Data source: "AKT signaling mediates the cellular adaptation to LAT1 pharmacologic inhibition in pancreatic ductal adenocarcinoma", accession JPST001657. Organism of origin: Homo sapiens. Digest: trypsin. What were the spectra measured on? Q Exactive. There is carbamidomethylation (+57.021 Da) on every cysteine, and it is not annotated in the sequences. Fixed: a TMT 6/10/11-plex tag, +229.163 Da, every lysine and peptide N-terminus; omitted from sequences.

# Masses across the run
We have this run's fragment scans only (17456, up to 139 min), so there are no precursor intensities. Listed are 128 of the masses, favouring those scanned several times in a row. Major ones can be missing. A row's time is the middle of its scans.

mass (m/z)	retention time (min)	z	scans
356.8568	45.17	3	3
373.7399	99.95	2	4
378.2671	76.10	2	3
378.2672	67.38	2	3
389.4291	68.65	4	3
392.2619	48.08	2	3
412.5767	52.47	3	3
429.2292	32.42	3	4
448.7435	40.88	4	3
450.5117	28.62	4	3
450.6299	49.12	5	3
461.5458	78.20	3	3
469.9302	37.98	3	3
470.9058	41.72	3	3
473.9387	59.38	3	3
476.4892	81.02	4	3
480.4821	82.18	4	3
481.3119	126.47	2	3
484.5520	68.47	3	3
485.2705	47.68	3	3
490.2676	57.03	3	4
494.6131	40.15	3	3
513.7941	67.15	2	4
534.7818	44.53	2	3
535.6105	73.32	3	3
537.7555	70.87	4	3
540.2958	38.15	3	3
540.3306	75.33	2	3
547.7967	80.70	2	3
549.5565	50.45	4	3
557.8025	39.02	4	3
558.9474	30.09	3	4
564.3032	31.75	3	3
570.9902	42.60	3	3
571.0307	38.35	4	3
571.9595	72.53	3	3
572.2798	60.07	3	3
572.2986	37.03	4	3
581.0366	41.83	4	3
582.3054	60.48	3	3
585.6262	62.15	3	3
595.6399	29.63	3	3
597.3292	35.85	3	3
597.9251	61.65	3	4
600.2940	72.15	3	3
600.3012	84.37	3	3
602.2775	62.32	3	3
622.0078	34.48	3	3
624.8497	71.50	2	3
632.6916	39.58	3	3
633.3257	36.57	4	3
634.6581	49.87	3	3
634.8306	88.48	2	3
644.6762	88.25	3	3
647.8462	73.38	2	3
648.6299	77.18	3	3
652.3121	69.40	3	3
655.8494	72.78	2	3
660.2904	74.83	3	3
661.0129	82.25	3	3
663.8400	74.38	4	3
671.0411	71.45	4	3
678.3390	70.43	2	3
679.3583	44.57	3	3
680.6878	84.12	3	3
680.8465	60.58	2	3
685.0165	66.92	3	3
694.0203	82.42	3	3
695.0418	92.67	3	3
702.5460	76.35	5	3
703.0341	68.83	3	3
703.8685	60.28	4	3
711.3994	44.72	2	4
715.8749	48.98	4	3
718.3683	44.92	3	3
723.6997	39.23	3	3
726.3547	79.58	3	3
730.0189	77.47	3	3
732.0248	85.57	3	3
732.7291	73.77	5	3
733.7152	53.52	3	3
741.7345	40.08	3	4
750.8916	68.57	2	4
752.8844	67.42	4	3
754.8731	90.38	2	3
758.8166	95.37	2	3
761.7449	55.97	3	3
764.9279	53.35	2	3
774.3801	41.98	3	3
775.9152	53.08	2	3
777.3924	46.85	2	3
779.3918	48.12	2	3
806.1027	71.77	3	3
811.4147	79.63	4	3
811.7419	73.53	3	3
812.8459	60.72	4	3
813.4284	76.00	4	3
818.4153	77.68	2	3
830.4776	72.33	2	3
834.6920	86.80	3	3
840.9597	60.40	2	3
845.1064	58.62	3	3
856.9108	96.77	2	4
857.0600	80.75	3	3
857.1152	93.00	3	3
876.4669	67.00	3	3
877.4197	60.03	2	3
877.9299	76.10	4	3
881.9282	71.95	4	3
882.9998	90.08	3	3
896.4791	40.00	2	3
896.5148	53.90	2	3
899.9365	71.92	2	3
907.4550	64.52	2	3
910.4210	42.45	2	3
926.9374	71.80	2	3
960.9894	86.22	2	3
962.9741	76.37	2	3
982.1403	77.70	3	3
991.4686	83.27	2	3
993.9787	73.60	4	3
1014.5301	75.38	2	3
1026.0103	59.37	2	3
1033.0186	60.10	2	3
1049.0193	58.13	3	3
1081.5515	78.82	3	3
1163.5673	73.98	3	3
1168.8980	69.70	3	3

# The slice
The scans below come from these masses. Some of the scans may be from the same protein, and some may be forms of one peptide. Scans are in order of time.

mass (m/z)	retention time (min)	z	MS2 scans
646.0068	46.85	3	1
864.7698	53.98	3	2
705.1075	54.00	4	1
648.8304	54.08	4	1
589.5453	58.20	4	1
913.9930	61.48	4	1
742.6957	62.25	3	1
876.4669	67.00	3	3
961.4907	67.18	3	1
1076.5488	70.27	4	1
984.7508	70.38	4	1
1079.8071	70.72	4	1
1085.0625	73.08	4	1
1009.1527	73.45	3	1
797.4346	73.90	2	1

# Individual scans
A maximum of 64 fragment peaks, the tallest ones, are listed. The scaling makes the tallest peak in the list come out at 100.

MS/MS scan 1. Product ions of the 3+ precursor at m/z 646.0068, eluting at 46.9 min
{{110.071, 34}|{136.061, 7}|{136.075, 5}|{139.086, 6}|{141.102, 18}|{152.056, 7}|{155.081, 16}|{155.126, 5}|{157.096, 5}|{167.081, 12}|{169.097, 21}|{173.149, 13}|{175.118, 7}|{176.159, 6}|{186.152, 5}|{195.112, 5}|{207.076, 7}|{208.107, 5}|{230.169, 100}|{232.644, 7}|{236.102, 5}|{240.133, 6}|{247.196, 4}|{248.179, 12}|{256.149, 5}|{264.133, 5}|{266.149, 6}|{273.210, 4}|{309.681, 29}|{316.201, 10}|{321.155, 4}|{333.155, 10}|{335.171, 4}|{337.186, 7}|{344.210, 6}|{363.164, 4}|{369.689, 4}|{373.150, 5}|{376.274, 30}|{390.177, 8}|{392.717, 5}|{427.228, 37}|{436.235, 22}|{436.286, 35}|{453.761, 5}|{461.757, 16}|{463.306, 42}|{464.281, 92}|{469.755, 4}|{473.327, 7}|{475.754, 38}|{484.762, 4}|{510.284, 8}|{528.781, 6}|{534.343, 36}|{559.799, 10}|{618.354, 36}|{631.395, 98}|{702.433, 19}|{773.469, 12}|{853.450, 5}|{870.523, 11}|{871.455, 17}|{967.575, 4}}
Top hit: PHPGPS(ph)SPPAAPASK
Posterior probability: 65%
Other contenders: PHPGPSS(ph)PPAAPASK (35%)
The peaks do not settle the modification site.
Source protein: Ribonuclease P protein subunit p25 (RPP25, Q9BUL9)
Fragment ions under the best match: 110.071 [imm H], 141.102 [int(PA-CO)], 155.081 [int(PG)], 169.097 [int(PA)], 195.112 [int(PP)], 230.169 [cleaved tag], 232.644 [b2++], 240.133 [int(PAA)], 266.149 [int(PPA)], 309.681 [b4++], 316.201 [y4++], 337.186 [int(PPAA)], 376.274 [y1], 392.717 [b6-H3PO4++], 436.235 [b7-H3PO4++], 436.286 [a2], 463.306 [y2], 464.281 [b2], 484.762 [b8-H3PO4++], 534.343 [y3], 618.354 [b4], 631.395 [y4], 702.433 [y5], 773.469 [y6], 870.523 [y7], 871.455 [b7-H3PO4], 967.575 [y8]

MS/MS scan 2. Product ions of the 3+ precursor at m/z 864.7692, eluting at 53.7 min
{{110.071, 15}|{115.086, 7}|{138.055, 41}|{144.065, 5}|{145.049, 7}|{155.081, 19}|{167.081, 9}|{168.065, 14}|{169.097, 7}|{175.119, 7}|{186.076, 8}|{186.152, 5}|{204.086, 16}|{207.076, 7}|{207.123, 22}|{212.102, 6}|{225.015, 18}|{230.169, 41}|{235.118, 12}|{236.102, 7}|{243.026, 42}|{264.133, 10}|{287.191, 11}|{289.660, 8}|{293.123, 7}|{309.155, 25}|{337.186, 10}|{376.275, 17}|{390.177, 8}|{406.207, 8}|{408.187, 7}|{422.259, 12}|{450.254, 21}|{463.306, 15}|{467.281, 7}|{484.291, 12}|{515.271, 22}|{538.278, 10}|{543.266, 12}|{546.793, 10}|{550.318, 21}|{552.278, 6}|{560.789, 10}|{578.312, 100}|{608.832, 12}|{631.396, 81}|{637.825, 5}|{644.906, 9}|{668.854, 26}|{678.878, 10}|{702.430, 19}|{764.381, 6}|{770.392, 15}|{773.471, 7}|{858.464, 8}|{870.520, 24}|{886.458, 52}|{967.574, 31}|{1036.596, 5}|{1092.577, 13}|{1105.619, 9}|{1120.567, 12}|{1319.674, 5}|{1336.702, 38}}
Top hit: GYQPPNPHPGPSS(ph)PPAAPASK
Posterior probability: 85%
Other contenders: GYQPPNPHPGPS(ph)SPPAAPASK (10%)
The peaks do not settle the modification site.
Source protein: Ribonuclease P protein subunit p25 (RPP25, Q9BUL9)
Fragment ions under the best match: 110.071 [imm H], 155.081 [int(PG)], 169.097 [int(PA)], 207.123 [int(PH-CO)], 212.102 [int(PN)], 230.169 [cleaved tag], 235.118 [int(PH)], 287.191 [b1], 309.155 [int(PPN)], 337.186 [int(PPAA)], 376.275 [y1], 406.207 [int(PPNP)], 422.259 [a2], 450.254 [b2], 463.306 [y2], 484.291 [y8++], 543.266 [int(PPNPH)], 550.318 [a3], 552.278 [b8-NH3++], 560.789 [b8++], 578.312 [b3], 631.396 [y4], 637.825 [b10++], 702.430 [y5], 764.381 [b13-H3PO4++], 773.471 [y6], 858.464 [a6], 870.520 [y7], 886.458 [b6], 967.574 [y8], 1036.596 [y9-H3PO4], 1092.577 [a8], 1120.567 [b8]

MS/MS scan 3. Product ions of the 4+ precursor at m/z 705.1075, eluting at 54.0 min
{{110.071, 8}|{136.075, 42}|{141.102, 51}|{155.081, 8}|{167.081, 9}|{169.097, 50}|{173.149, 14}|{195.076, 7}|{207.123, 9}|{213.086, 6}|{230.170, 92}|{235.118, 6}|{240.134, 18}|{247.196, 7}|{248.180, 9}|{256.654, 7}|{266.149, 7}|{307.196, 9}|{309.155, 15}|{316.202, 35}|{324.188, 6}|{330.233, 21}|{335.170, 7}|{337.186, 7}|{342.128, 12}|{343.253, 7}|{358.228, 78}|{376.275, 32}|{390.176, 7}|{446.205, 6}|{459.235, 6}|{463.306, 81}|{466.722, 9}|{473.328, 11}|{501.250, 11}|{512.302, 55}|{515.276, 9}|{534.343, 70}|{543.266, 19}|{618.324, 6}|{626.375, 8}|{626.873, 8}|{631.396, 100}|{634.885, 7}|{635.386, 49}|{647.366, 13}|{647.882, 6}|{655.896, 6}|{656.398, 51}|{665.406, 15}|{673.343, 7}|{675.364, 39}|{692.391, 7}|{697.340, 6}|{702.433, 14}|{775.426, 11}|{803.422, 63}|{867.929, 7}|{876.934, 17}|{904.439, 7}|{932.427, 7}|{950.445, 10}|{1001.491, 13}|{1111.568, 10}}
Against scan 2, this peptide measures about 225.12 Da heavier. Shared peaks include scan 2's y1, y2, y4 and y5. Moved by the same mass, divided by the ion's charge: scan 2's b1 to 512.302 (b3 here), b2 to 675.364 (b4 here), b3 to 803.422 (b5 here), b6 to 1111.568 (b8 here), b8++ to 673.343 (b10++ here).
Top hit: QPGYQPPNPHPGPSS(ph)PPAAPASK
Posterior probability: 70%
Other contenders: QPGYQPPNPHPGPS(ph)SPPAAPASK (25%)
The peaks do not settle the modification site.
Source protein: Ribonuclease P protein subunit p25 (RPP25, Q9BUL9)
Fragment ions under the best match: 110.071 [imm H], 136.075 [imm Y], 141.102 [int(PA-CO)], 155.081 [int(PG)], 169.097 [int(PA)], 207.123 [int(PH-CO)], 230.170 [cleaved tag], 235.118 [int(PH)], 240.134 [int(PAA)], 266.149 [int(PPA)], 307.196 [y4-H2O++], 309.155 [int(PPN)], 316.202 [y4++], 330.233 [a1], 337.186 [int(PPAA)], 358.228 [b1], 376.275 [y1], 446.205 [int(PGYQ)], 463.306 [y2], 512.302 [b3], 534.343 [y3], 543.266 [int(PPNPH)], 631.396 [y4], 647.366 [a4], 673.343 [b10++], 675.364 [b4], 702.433 [y5], 775.426 [a5], 803.422 [b5], 876.934 [b15-H3PO4++], 1111.568 [b8]

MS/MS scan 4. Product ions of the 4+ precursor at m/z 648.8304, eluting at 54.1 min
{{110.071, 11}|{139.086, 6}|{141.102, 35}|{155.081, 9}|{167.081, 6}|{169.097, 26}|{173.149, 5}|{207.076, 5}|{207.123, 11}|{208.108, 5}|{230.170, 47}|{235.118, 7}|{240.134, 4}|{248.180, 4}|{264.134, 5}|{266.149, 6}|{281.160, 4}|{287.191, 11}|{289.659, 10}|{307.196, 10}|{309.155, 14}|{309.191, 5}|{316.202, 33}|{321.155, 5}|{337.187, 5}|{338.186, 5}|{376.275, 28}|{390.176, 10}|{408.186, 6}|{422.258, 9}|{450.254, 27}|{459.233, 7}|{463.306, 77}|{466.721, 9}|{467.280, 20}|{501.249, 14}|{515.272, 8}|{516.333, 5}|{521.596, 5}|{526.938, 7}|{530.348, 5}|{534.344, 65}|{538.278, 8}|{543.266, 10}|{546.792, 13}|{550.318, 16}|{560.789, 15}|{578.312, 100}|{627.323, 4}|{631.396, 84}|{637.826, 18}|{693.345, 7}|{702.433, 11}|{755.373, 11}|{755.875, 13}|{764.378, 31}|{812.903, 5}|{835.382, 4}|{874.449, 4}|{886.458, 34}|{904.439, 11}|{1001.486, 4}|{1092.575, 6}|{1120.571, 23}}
The same neutral mass as scan 2, in a different charge state and at about the same time. Shared peaks include scan 2's b6, b8, b8++, b10++, y1, y2, y4 and y5.
Top hit: GYQPPNPHPGPSS(ph)PPAAPASK
Posterior probability: 75%
Other contenders: GYQPPNPHPGPS(ph)SPPAAPASK (20%)
The peaks do not settle the modification site.
Source protein: Ribonuclease P protein subunit p25 (RPP25, Q9BUL9)
Fragment ions under the best match: 110.071 [imm H], 141.102 [int(PA-CO)], 155.081 [int(PG)], 169.097 [int(PA)], 207.123 [int(PH-CO)], 230.170 [cleaved tag], 235.118 [int(PH)], 240.134 [int(PAA)], 266.149 [int(PPA)], 287.191 [b1], 307.196 [y4-H2O++], 309.155 [int(PPN)], 316.202 [y4++], 337.187 [int(PPAA)], 376.275 [y1], 422.258 [a2], 450.254 [b2], 463.306 [y2], 516.333 [y3-H2O], 534.344 [y3], 543.266 [int(PPNPH)], 550.318 [a3], 560.789 [b8++], 578.312 [b3], 631.396 [y4], 637.826 [b10++], 702.433 [y5], 764.378 [b13-H3PO4++], 812.903 [b14-H3PO4++], 886.458 [b6], 1092.575 [a8], 1120.571 [b8]

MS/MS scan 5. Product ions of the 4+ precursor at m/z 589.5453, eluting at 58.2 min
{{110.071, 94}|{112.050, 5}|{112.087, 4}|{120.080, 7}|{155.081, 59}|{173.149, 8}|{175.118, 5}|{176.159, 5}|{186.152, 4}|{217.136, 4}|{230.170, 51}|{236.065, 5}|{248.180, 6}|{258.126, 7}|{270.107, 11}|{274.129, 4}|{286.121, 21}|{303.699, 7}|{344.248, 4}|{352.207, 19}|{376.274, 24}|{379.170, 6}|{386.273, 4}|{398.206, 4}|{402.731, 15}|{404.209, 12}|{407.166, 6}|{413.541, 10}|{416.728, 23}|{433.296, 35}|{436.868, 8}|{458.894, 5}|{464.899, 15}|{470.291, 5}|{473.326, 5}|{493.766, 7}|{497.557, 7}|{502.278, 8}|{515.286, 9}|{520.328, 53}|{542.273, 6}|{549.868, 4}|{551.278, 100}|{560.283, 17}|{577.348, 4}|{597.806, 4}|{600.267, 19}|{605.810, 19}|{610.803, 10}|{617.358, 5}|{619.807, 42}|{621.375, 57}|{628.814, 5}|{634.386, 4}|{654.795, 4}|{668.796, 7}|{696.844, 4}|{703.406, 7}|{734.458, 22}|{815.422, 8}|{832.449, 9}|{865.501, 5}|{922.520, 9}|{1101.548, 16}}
Top hit: RTFS(ph)EPGDHPGMLTSGK
Posterior probability: 99%
Source protein: Uridine-cytidine kinase 1 (UCK1, Q9HA47)
Fragment ions: 110.071 [imm H], 112.087 [imm R-NH3], 120.080 [imm F], 155.081 [int(PG)], 230.170 [cleaved tag], 270.107 [int(PGD)], 286.121 [int(PGM)], 352.207 [b4-H3PO4++], 376.274 [y1], 386.273 [b1], 407.166 [int(PGDH)], 416.728 [b5-H3PO4++], 433.296 [y2], 470.291 [b2-NH3], 493.766 [b7-H3PO4++], 497.557 [b11+++], 520.328 [y3], 551.278 [b8-H3PO4++], 600.267 [b8++], 617.358 [b3-NH3], 619.807 [b9-H3PO4++], 621.375 [y4], 634.386 [b3], 668.796 [b9++], 696.844 [b11-H3PO4++], 703.406 [b4-H3PO4], 734.458 [y5], 832.449 [b5-H3PO4], 865.501 [y6], 922.520 [y7], 1101.548 [b8-H3PO4]

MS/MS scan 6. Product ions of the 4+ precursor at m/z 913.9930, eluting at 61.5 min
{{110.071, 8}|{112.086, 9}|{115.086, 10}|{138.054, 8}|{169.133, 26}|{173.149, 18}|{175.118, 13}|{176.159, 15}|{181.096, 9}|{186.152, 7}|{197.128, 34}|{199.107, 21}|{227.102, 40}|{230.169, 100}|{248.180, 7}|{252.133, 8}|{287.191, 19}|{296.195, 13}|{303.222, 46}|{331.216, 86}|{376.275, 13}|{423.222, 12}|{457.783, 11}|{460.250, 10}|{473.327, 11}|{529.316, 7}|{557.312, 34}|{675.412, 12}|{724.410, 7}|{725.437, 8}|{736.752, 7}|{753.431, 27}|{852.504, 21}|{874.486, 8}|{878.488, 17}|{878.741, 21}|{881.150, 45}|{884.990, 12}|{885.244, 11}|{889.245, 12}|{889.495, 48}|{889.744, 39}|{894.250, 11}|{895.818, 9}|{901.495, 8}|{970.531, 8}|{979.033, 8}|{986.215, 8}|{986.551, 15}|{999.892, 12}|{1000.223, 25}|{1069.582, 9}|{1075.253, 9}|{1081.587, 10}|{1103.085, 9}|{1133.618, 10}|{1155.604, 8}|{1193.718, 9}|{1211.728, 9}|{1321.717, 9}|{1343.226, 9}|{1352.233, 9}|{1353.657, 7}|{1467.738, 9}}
Top hit: TPEPVVPTAPELRPSTSTDRPVT(ph)PKPTSR via the M+1 peak
Posterior probability: 80%
Other contenders: something else (20%)
Source protein: Mediator of DNA damage checkpoint protein 1 (MDC1, Q14676), if the peptide is right
Fragment ions: 112.086 [imm R-NH3], 175.118 [y1], 230.169 [cleaved tag], 296.195 [int(PVV)], 303.222 [a1], 331.216 [b1], 423.222 [int(PEPV)], 457.783 [y6++], 460.250 [y4], 529.316 [a3], 557.312 [b3], 675.412 [y10-H3PO4++], 725.437 [a5], 753.431 [b5], 852.504 [b6], 889.245 [precursor-H3PO4++++], 889.495 [precursor-H3PO4++++ 13C], 889.744 [precursor-H3PO4++++ 13C2], 1103.085 [b19++], 1193.718 [y9-H3PO4]

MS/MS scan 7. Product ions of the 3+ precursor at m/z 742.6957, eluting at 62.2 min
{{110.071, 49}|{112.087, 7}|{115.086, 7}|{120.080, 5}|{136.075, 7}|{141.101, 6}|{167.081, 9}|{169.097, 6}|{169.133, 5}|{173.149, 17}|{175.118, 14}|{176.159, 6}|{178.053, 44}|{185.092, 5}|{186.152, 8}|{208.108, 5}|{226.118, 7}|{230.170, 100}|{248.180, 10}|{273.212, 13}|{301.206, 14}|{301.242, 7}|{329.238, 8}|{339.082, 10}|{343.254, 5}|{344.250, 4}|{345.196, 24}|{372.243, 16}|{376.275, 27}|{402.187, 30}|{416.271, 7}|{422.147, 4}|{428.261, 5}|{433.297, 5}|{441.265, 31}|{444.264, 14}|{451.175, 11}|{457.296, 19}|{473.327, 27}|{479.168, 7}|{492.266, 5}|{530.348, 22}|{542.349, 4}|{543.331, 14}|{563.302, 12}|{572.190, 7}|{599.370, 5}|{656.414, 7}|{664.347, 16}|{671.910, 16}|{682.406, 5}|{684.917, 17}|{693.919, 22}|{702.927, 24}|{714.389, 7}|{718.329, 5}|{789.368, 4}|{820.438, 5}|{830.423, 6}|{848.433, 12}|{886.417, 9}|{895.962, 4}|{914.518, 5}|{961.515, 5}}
Top hit: DFATPSLHTSDQS(ph)PGK
Posterior probability: 80%
Other contenders: DFATPSLHTS(ph)DQSPGK (5%); something else (15%)
The peaks do not settle the modification site.
Source protein: E3 ubiquitin-protein ligase RNF213 (RNF213, Q63HN8)
Fragment ions under the best match: 110.071 [imm H], 120.080 [imm F], 230.170 [cleaved tag], 345.196 [b1], 376.275 [y1], 416.271 [y2-NH3], 433.297 [y2], 492.266 [b2], 530.348 [y3], 563.302 [b3], 599.370 [y4-H3PO4], 664.347 [b4], 820.438 [a6], 830.423 [b6-H2O], 848.433 [b6], 961.515 [b7]

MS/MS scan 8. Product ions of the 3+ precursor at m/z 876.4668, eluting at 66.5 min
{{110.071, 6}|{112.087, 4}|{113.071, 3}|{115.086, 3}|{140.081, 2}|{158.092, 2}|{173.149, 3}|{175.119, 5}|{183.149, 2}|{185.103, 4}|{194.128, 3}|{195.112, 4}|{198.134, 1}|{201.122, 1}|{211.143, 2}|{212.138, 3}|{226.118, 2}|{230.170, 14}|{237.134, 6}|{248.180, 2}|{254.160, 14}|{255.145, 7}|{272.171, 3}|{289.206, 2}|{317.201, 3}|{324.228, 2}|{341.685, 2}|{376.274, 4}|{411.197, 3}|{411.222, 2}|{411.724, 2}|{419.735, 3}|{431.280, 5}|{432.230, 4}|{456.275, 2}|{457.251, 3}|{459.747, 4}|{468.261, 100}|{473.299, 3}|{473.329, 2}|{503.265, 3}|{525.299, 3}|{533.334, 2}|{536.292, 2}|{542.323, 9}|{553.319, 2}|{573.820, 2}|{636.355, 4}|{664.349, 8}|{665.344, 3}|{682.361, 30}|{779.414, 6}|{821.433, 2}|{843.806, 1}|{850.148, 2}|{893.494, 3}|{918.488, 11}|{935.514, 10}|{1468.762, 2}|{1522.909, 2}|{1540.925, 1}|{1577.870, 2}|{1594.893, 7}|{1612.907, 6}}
Top hit: SRS(ph)PLLVTVVESDPRPQGQPR
Posterior probability: 95%
Source protein: Protein TASOR 2 (TASOR2, Q5VWN6)
Fragment ions: 112.087 [imm R-NH3], 158.092 [y1-NH3], 175.119 [y1], 183.149 [int(PL-CO)], 201.122 [int(VT)], 211.143 [int(PL)], 226.118 [int(PQ)], 230.170 [cleaved tag], 254.160 [y2-H2O], 255.145 [y2-NH3], 272.171 [y2], 289.206 [a1], 317.201 [b1], 324.228 [int(PLL)], 341.685 [y6++], 411.197 [int(PQGQ)], 411.222 [y7-NH3++], 419.735 [y7++], 456.275 [b2-NH3], 457.251 [y4], 459.747 [y8-NH3++], 468.261 [y8++], 473.299 [b2], 533.334 [b8-H3PO4++], 536.292 [int(PRPQG)], 542.323 [b3-H3PO4], 664.349 [int(PRPQGQ)], 682.361 [y6], 821.433 [y7-NH3], 843.806 [precursor-H3PO4+++], 918.488 [y8-NH3], 935.514 [y8], 1594.893 [b13-H3PO4]

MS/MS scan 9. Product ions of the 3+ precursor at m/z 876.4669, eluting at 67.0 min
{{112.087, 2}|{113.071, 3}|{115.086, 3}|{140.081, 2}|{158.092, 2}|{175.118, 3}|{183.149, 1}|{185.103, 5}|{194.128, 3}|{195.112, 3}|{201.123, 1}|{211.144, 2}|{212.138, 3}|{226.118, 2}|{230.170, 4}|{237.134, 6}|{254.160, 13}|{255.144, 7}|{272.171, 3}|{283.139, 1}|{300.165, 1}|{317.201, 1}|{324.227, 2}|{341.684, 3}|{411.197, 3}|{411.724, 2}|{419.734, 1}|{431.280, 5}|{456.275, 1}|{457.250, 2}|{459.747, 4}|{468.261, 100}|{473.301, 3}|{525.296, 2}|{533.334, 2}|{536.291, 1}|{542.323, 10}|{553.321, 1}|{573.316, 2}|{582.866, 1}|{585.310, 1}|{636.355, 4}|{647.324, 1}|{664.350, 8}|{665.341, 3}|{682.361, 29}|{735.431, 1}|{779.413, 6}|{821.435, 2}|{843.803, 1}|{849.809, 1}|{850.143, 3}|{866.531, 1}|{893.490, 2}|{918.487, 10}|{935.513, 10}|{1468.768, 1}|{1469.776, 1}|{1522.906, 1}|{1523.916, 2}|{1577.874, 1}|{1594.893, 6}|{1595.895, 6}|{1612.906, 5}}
Same precursor as scan 8. Shared peaks include that scan's y1, y2, y4, y6, y6++, y7++, y8 and y8++.
Top hit: SRS(ph)PLLVTVVESDPRPQGQPR
Posterior probability: 85%
Other contenders: SRSPLLVT(ph)VVESDPRPQGQPR (15%)
The peaks do not settle the modification site.
Source protein: Protein TASOR 2 (TASOR2, Q5VWN6)
Fragment ions under the best match: 112.087 [imm R-NH3], 158.092 [y1-NH3], 175.118 [y1], 183.149 [int(PL-CO)], 201.123 [int(VT)], 211.144 [int(PL)], 226.118 [int(PQ)], 230.170 [cleaved tag], 254.160 [y2-H2O], 255.144 [y2-NH3], 272.171 [y2], 283.139 [int(PQG)], 317.201 [b1], 324.227 [int(PLL)], 341.684 [y6++], 411.197 [int(PQGQ)], 419.734 [y7++], 456.275 [b2-NH3], 457.250 [y4], 459.747 [y8-NH3++], 468.261 [y8++], 473.301 [b2], 533.334 [b8-H3PO4++], 536.291 [int(PRPQG)], 542.323 [b3-H3PO4], 573.316 [b8-H2O++], 582.866 [b9-H3PO4++], 585.310 [y5], 664.350 [int(PRPQGQ)], 665.341 [y6-NH3], 682.361 [y6], 821.435 [y7-NH3], 843.803 [precursor-H3PO4+++], 918.487 [y8-NH3], 935.513 [y8], 1594.893 [b13-H3PO4], 1595.895 [b13-H3PO4 13C]

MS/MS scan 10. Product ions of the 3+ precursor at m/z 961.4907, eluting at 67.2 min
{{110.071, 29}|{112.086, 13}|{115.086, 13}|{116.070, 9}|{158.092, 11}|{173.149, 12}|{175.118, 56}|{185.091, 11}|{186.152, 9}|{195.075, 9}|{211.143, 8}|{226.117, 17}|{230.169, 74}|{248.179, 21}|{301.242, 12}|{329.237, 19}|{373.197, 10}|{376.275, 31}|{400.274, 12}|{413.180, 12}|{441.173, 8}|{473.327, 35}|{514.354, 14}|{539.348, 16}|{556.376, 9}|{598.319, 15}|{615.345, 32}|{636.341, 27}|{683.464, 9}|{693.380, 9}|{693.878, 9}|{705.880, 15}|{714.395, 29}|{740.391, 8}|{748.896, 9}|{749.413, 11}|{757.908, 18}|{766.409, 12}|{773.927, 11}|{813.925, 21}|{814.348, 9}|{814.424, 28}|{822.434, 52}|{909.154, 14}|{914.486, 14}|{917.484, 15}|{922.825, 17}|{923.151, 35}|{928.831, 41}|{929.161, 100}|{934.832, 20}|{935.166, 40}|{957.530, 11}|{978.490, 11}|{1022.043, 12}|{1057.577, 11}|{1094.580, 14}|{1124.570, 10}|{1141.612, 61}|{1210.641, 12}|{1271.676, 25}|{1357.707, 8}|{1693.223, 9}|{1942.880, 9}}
Top hit: VARPTSSEVDRFS(ph)PSGSVVPLTER
Posterior probability: 90%
Source protein: Zinc finger and BTB domain-containing protein 37 (ZBTB37, Q5TC79)
Fragment ions: 112.086 [imm R-NH3], 158.092 [y1-NH3], 175.118 [y1], 230.169 [cleaved tag], 301.242 [a1], 329.237 [b1], 400.274 [b2], 539.348 [b3-NH3], 556.376 [b3], 598.319 [y5-NH3], 615.345 [y5], 636.341 [b10++], 705.880 [b11-NH3++], 714.395 [b11++], 822.434 [b13-H3PO4++], 914.486 [b15-H3PO4++], 928.831 [precursor-H3PO4+++], 929.161 [precursor-H3PO4+++ 13C], 957.530 [y9], 1057.577 [b8], 1141.612 [y11], 1210.641 [y12-H3PO4], 1271.676 [b10], 1357.707 [y13-H3PO4]

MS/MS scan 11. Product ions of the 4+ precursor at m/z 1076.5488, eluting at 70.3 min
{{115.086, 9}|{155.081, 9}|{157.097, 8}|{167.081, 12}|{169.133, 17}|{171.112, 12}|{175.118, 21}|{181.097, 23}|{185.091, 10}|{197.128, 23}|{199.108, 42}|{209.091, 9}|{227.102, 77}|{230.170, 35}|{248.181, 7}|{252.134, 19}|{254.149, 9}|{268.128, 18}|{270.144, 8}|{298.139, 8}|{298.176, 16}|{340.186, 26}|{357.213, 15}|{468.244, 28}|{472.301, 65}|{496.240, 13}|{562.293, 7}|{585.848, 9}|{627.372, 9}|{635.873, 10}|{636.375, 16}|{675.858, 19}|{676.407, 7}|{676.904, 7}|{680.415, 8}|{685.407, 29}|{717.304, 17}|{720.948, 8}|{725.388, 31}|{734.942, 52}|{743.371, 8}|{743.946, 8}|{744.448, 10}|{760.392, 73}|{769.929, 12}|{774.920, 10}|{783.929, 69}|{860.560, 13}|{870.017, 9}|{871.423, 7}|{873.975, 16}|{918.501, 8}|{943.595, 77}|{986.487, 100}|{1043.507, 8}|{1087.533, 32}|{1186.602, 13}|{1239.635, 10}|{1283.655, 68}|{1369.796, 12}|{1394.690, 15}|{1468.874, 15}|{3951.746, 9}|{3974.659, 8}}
Top hit: SSVKT(ph)PETVVPTAPELQPSTSTDQPVTPEPTSQATR via the M+1 peak
Posterior probability: 85%
Other contenders: something else (15%)
Source protein: Mediator of DNA damage checkpoint protein 1 (MDC1, Q14676)
Fragment ions: 157.097 [int(PS-CO)], 167.081 [int(PS-H2O)], 169.133 [int(VP-CO)], 171.112 [int(PT-CO)], 175.118 [y1], 181.097 [int(PT-H2O)], 185.091 [int(PS)], 197.128 [int(VP)], 199.108 [int(PT)], 209.091 [int(PE-H2O)], 227.102 [int(PE)], 230.170 [cleaved tag], 252.134 [int(PTA-H2O)], 270.144 [int(PTA)], 298.139 [int(APE)], 298.176 [int(VPT)], 340.186 [int(PEL)], 468.244 [int(PELQ)], 472.301 [b5-H3PO4++], 496.240 [int(PTAPE)], 562.293 [y5], 635.873 [b8-H3PO4++], 636.375 [b8-H3PO4++ 13C], 675.858 [b8-H2O++], 685.407 [b9-H3PO4++], 725.388 [b9-H2O++], 734.942 [b10-H3PO4++], 743.371 [y7-NH3], 760.392 [y7], 774.920 [b10-H2O++], 783.929 [b10++], 860.560 [b4], 871.423 [y8-H2O], 873.975 [b12-H2O++], 918.501 [b13++], 943.595 [b5-H3PO4], 986.487 [y9], 1087.533 [y10], 1186.602 [y11], 1283.655 [y12], 1369.796 [b9-H3PO4], 1394.690 [y13-NH3], 1468.874 [b10-H3PO4]

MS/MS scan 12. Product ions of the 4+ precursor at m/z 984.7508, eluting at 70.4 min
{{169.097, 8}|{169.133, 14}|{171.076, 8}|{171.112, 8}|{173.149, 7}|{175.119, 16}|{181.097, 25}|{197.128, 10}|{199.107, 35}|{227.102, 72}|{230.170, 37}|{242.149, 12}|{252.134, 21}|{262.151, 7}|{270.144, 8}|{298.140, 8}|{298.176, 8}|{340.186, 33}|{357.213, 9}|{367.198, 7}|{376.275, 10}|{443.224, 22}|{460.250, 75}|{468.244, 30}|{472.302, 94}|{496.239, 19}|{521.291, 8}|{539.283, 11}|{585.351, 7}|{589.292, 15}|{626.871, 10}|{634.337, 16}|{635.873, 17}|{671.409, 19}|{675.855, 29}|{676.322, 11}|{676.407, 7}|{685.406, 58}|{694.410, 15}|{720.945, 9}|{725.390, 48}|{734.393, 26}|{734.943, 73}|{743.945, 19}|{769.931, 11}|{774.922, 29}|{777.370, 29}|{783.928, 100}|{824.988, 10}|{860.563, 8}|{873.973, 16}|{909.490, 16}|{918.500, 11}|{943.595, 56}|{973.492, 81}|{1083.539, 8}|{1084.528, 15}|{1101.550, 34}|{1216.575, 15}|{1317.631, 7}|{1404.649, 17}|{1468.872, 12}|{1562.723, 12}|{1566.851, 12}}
Top hit: SSVKT(ph)PETVVPTAPELQASASTDQPVTSEPTSR
Posterior probability: 90%
Source protein: Mediator of DNA damage checkpoint protein 1 (MDC1, Q14676)
Fragment ions: 169.097 [int(AP)], 169.133 [int(VP-CO)], 171.112 [int(PT-CO)], 175.119 [y1], 181.097 [int(PT-H2O)], 197.128 [int(VP)], 199.107 [int(PT)], 227.102 [int(PE)], 230.170 [cleaved tag], 242.149 [int(LQ)], 252.134 [int(PTA-H2O)], 262.151 [y2], 270.144 [int(PTA)], 298.140 [int(APE)], 298.176 [int(VPT)], 340.186 [int(PEL)], 367.198 [int(PTAP)], 443.224 [y4-NH3], 460.250 [y4], 468.244 [int(PELQ)], 472.302 [b5-H3PO4++], 496.239 [int(PTAPE)], 521.291 [b5++], 539.283 [int(PELQA)], 585.351 [b7-H3PO4++], 589.292 [y5], 634.337 [b7++], 635.873 [b8-H3PO4++], 675.855 [b8-H2O++], 676.322 [y6], 685.406 [b9-H3PO4++], 725.390 [b9-H2O++], 734.393 [b9++], 734.943 [b10-H3PO4++], 774.922 [b10-H2O++], 777.370 [y7], 783.928 [b10++], 860.563 [b4], 873.973 [b12-H2O++], 909.490 [b13-H2O++], 918.500 [b13++], 943.595 [b5-H3PO4], 973.492 [y9], 1083.539 [y10-H2O], 1084.528 [y10-NH3], 1101.550 [y10], 1216.575 [y11], 1317.631 [y12], 1404.649 [y13], 1468.872 [b10-H3PO4], 1562.723 [y15], 1566.851 [b10]

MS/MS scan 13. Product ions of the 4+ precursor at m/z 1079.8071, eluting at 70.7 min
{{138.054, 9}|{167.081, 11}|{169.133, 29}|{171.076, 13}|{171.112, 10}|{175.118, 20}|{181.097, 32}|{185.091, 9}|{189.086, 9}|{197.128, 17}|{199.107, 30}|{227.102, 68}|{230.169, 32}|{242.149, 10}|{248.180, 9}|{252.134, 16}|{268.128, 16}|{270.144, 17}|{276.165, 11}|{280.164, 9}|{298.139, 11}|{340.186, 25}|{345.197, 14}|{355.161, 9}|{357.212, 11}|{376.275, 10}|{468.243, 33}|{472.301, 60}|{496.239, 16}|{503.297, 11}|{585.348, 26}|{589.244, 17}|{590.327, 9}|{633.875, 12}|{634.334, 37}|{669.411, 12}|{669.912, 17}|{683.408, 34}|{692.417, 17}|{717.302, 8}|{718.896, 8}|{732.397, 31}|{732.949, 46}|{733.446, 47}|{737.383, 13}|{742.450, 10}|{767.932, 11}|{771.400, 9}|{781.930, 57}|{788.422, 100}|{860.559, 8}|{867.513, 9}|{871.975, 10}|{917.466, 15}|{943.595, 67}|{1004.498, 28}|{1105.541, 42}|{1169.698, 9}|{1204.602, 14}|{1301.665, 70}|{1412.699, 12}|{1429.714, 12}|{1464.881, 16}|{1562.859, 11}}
Top hit: SSVKT(ph)PEPVVPTAPELQPSTSTDQPVTSEPTSQVTR
Posterior probability: 95%
Source protein: Mediator of DNA damage checkpoint protein 1 (MDC1, Q14676)
Fragment ions: 167.081 [int(PS-H2O)], 169.133 [int(PV-CO)], 171.076 [int(ST-H2O)], 171.112 [int(PT-CO)], 175.118 [y1], 181.097 [int(PT-H2O)], 185.091 [int(PS)], 189.086 [int(ST)], 197.128 [int(PV)], 199.107 [int(PT)], 227.102 [int(PE)], 230.169 [cleaved tag], 242.149 [int(LQ)], 252.134 [int(PTA-H2O)], 270.144 [int(PTA)], 276.165 [y2], 298.139 [int(APE)], 340.186 [int(PEL)], 468.243 [int(PELQ)], 472.301 [b5-H3PO4++], 496.239 [int(PTAPE)], 503.297 [b3], 585.348 [b7-H3PO4++], 589.244 [int(PSTSTD)], 590.327 [y5], 633.875 [b8-H3PO4++], 634.334 [b7++], 683.408 [b9-H3PO4++], 732.397 [b9++], 732.949 [b10-H3PO4++], 733.446 [b10-H3PO4++ 13C], 771.400 [y7-NH3], 781.930 [b10++], 788.422 [y7], 860.559 [b4], 867.513 [b13-H3PO4++], 871.975 [b12-H2O++], 917.466 [y8], 943.595 [b5-H3PO4], 1004.498 [y9], 1105.541 [y10], 1169.698 [b7-H3PO4], 1204.602 [y11], 1301.665 [y12], 1412.699 [y13-NH3], 1429.714 [y13], 1464.881 [b10-H3PO4], 1562.859 [b10]

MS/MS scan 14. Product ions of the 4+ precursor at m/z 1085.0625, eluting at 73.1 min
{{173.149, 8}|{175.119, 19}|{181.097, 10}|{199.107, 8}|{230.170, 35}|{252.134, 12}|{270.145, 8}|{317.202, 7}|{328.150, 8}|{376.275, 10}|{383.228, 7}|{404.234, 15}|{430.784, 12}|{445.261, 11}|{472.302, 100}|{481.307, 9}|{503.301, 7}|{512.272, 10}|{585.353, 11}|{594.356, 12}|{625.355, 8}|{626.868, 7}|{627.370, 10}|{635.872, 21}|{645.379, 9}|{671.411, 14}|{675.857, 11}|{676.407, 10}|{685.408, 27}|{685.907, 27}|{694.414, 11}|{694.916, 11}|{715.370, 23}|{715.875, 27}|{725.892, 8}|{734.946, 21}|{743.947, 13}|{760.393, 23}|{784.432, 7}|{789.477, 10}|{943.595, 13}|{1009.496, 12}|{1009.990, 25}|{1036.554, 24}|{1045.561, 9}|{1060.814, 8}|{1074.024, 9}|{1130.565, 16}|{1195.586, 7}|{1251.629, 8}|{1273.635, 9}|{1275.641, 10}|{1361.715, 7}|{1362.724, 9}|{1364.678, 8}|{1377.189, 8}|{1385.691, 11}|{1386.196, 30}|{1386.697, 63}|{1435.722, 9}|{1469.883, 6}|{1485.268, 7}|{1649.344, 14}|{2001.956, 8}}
Top hit: SSVKT(ph)PETVVPTALELQPSTSTDRPVTSEPTSQATR via the M+1 peak
Posterior probability: 80%
Other contenders: SSVKTPET(ph)VVPTALELQPSTSTDRPVTSEPTSQATR via the M+1 peak (10%); something else (10%)
The peaks do not settle the modification site.
Source protein: Mediator of DNA damage checkpoint protein 1 (MDC1, Q14676)
Fragment ions under the best match: 175.119 [y1], 230.170 [cleaved tag], 252.134 [int(PTA-H2O)], 270.145 [int(PTA)], 317.202 [b1], 328.150 [int(PET)], 383.228 [int(PTAL)], 404.234 [b2], 430.784 [b4++], 472.302 [b5-H3PO4++], 503.301 [b3], 512.272 [int(PTALE)], 585.353 [b7-H3PO4++], 625.355 [int(PTALEL)], 635.872 [b8-H3PO4++], 675.857 [b8-H2O++], 685.408 [b9-H3PO4++], 685.907 [b9-H3PO4++ 13C], 715.370 [y13++], 715.875 [y13++ 13C], 734.946 [b10-H3PO4++], 760.393 [y7], 943.595 [b5-H3PO4], 1009.496 [y19++], 1009.990 [y19++ 13C], 1273.635 [y12], 1377.189 [y26-NH3++], 1385.691 [y26++], 1386.196 [y26++ 13C], 1386.697 [y26++ 13C2]

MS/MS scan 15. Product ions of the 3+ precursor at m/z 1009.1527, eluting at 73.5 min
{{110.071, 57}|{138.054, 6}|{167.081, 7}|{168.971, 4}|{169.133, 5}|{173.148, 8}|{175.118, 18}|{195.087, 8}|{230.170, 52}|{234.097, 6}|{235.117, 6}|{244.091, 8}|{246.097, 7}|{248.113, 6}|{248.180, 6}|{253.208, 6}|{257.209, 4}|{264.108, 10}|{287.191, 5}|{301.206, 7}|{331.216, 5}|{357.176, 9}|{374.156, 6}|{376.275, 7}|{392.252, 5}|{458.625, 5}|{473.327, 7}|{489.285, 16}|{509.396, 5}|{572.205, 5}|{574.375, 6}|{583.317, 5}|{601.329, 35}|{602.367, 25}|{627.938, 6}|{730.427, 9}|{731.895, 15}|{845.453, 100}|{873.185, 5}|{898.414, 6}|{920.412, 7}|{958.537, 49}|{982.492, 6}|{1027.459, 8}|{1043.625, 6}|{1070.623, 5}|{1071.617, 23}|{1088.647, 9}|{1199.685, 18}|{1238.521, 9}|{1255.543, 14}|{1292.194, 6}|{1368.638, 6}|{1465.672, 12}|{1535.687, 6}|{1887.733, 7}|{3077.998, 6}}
Top hit: TGTLQDLIQHGS(ph)PINNECHPSLER
Posterior probability: 99%
Source protein: Protein TASOR 2 (TASOR2, Q5VWN6)
Fragment ions: 110.071 [imm H], 175.118 [y1], 195.087 [int(HG)], 230.170 [cleaved tag], 235.117 [int(HP)], 244.091 [int(QD)], 331.216 [b1], 357.176 [int(LQD)], 489.285 [b3], 574.375 [a4], 583.317 [y5-H2O], 601.329 [y5], 602.367 [b4], 730.427 [b5], 731.895 [b12-H3PO4++], 845.453 [b6], 898.414 [y7], 958.537 [b7], 1027.459 [y8], 1043.625 [a8], 1071.617 [b8], 1199.685 [b9], 1238.521 [y10-NH3], 1255.543 [y10], 1368.638 [y11], 1465.672 [y12]

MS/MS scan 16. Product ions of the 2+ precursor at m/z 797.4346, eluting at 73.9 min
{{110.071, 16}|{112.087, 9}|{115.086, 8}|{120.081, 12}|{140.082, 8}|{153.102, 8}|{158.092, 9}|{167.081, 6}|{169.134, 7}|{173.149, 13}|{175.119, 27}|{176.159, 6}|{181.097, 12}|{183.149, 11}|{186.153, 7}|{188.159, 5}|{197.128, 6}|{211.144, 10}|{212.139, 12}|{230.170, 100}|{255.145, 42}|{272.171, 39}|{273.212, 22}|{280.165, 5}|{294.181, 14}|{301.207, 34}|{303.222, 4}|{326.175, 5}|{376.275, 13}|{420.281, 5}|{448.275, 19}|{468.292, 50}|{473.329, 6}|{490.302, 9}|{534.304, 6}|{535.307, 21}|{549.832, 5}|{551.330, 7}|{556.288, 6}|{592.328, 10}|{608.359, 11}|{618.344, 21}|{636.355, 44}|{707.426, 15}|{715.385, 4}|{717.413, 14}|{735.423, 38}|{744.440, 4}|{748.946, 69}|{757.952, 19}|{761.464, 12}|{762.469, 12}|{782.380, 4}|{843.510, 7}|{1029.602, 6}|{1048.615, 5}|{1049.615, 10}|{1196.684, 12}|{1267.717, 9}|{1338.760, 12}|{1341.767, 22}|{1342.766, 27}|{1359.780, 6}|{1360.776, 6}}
Top hit: AFSTVPLT(ph)PVPR
Posterior probability: 99%
Source protein: Cip1-interacting zinc finger protein (CIZ1, Q9ULV3)
Fragment ions: 112.087 [imm R-NH3], 120.081 [imm F], 158.092 [y1-NH3], 169.134 [int(VP-CO)], 175.119 [y1], 183.149 [int(PL-CO)], 197.128 [int(VP)], 211.144 [int(PL)], 230.170 [cleaved tag], 255.145 [y2-NH3], 272.171 [y2], 273.212 [a1], 294.181 [int(PVP)], 301.207 [b1], 420.281 [a2], 448.275 [b2], 468.292 [y4], 535.307 [b3], 551.330 [y5-H3PO4], 608.359 [a4], 618.344 [b4-H2O], 636.355 [b4], 707.426 [a5], 717.413 [b5-H2O], 735.423 [b5], 761.464 [y7-H3PO4], 1048.615 [y10-H3PO4]

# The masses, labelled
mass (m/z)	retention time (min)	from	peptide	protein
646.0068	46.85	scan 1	PHPGPS(ph)SPPAAPASK (site uncertain)	RPP25
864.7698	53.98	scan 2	GYQPPNPHPGPSS(ph)PPAAPASK (site uncertain)	RPP25
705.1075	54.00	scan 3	QPGYQPPNPHPGPSS(ph)PPAAPASK (site uncertain)	RPP25
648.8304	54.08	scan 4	GYQPPNPHPGPSS(ph)PPAAPASK (site uncertain)	RPP25
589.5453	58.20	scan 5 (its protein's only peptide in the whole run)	RTFS(ph)EPGDHPGMLTSGK	UCK1 (rests on one peptide)
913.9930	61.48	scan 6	TPEPVVPTAPELRPSTSTDRPVT(ph)PKPTSR via the M+1 peak (uncertain)	MDC1, if the peptide is right
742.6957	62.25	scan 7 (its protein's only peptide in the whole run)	DFATPSLHTSDQS(ph)PGK (site uncertain)	RNF213 (rests on one peptide)
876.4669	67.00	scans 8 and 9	SRS(ph)PLLVTVVESDPRPQGQPR	TASOR2
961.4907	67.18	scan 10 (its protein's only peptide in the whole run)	VARPTSSEVDRFS(ph)PSGSVVPLTER	ZBTB37 (rests on one peptide)
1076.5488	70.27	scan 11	SSVKT(ph)PETVVPTAPELQPSTSTDQPVTPEPTSQATR via the M+1 peak	MDC1
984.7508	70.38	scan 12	SSVKT(ph)PETVVPTAPELQASASTDQPVTSEPTSR	MDC1
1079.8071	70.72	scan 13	SSVKT(ph)PEPVVPTAPELQPSTSTDQPVTSEPTSQVTR	MDC1
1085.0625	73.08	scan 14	SSVKT(ph)PETVVPTALELQPSTSTDRPVTSEPTSQATR via the M+1 peak (site uncertain)	MDC1
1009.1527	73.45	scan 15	TGTLQDLIQHGS(ph)PINNECHPSLER	TASOR2
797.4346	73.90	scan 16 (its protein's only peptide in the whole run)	AFSTVPLT(ph)PVPR	CIZ1 (rests on one peptide)

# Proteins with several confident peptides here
- Scans 1, 2, 3 and 4: 3 peptides of Ribonuclease P protein subunit p25 (RPP25, Q9BUL9). These scans cover residues 148-170 of its 199 residues.
- Scans 8, 9 and 15: 2 peptides of Protein TASOR 2 (TASOR2, Q5VWN6). These scans cover residues 1014-1037 and 2035-2055 of its 2430 residues.
- Scans 11, 12, 13 and 14: 4 peptides of Mediator of DNA damage checkpoint protein 1 (MDC1, Q14676). These scans cover residues 1153-1188, 1194-1229, 1440-1475 and 1481-1513 of its 2089 residues. Scan 6 may belong here too.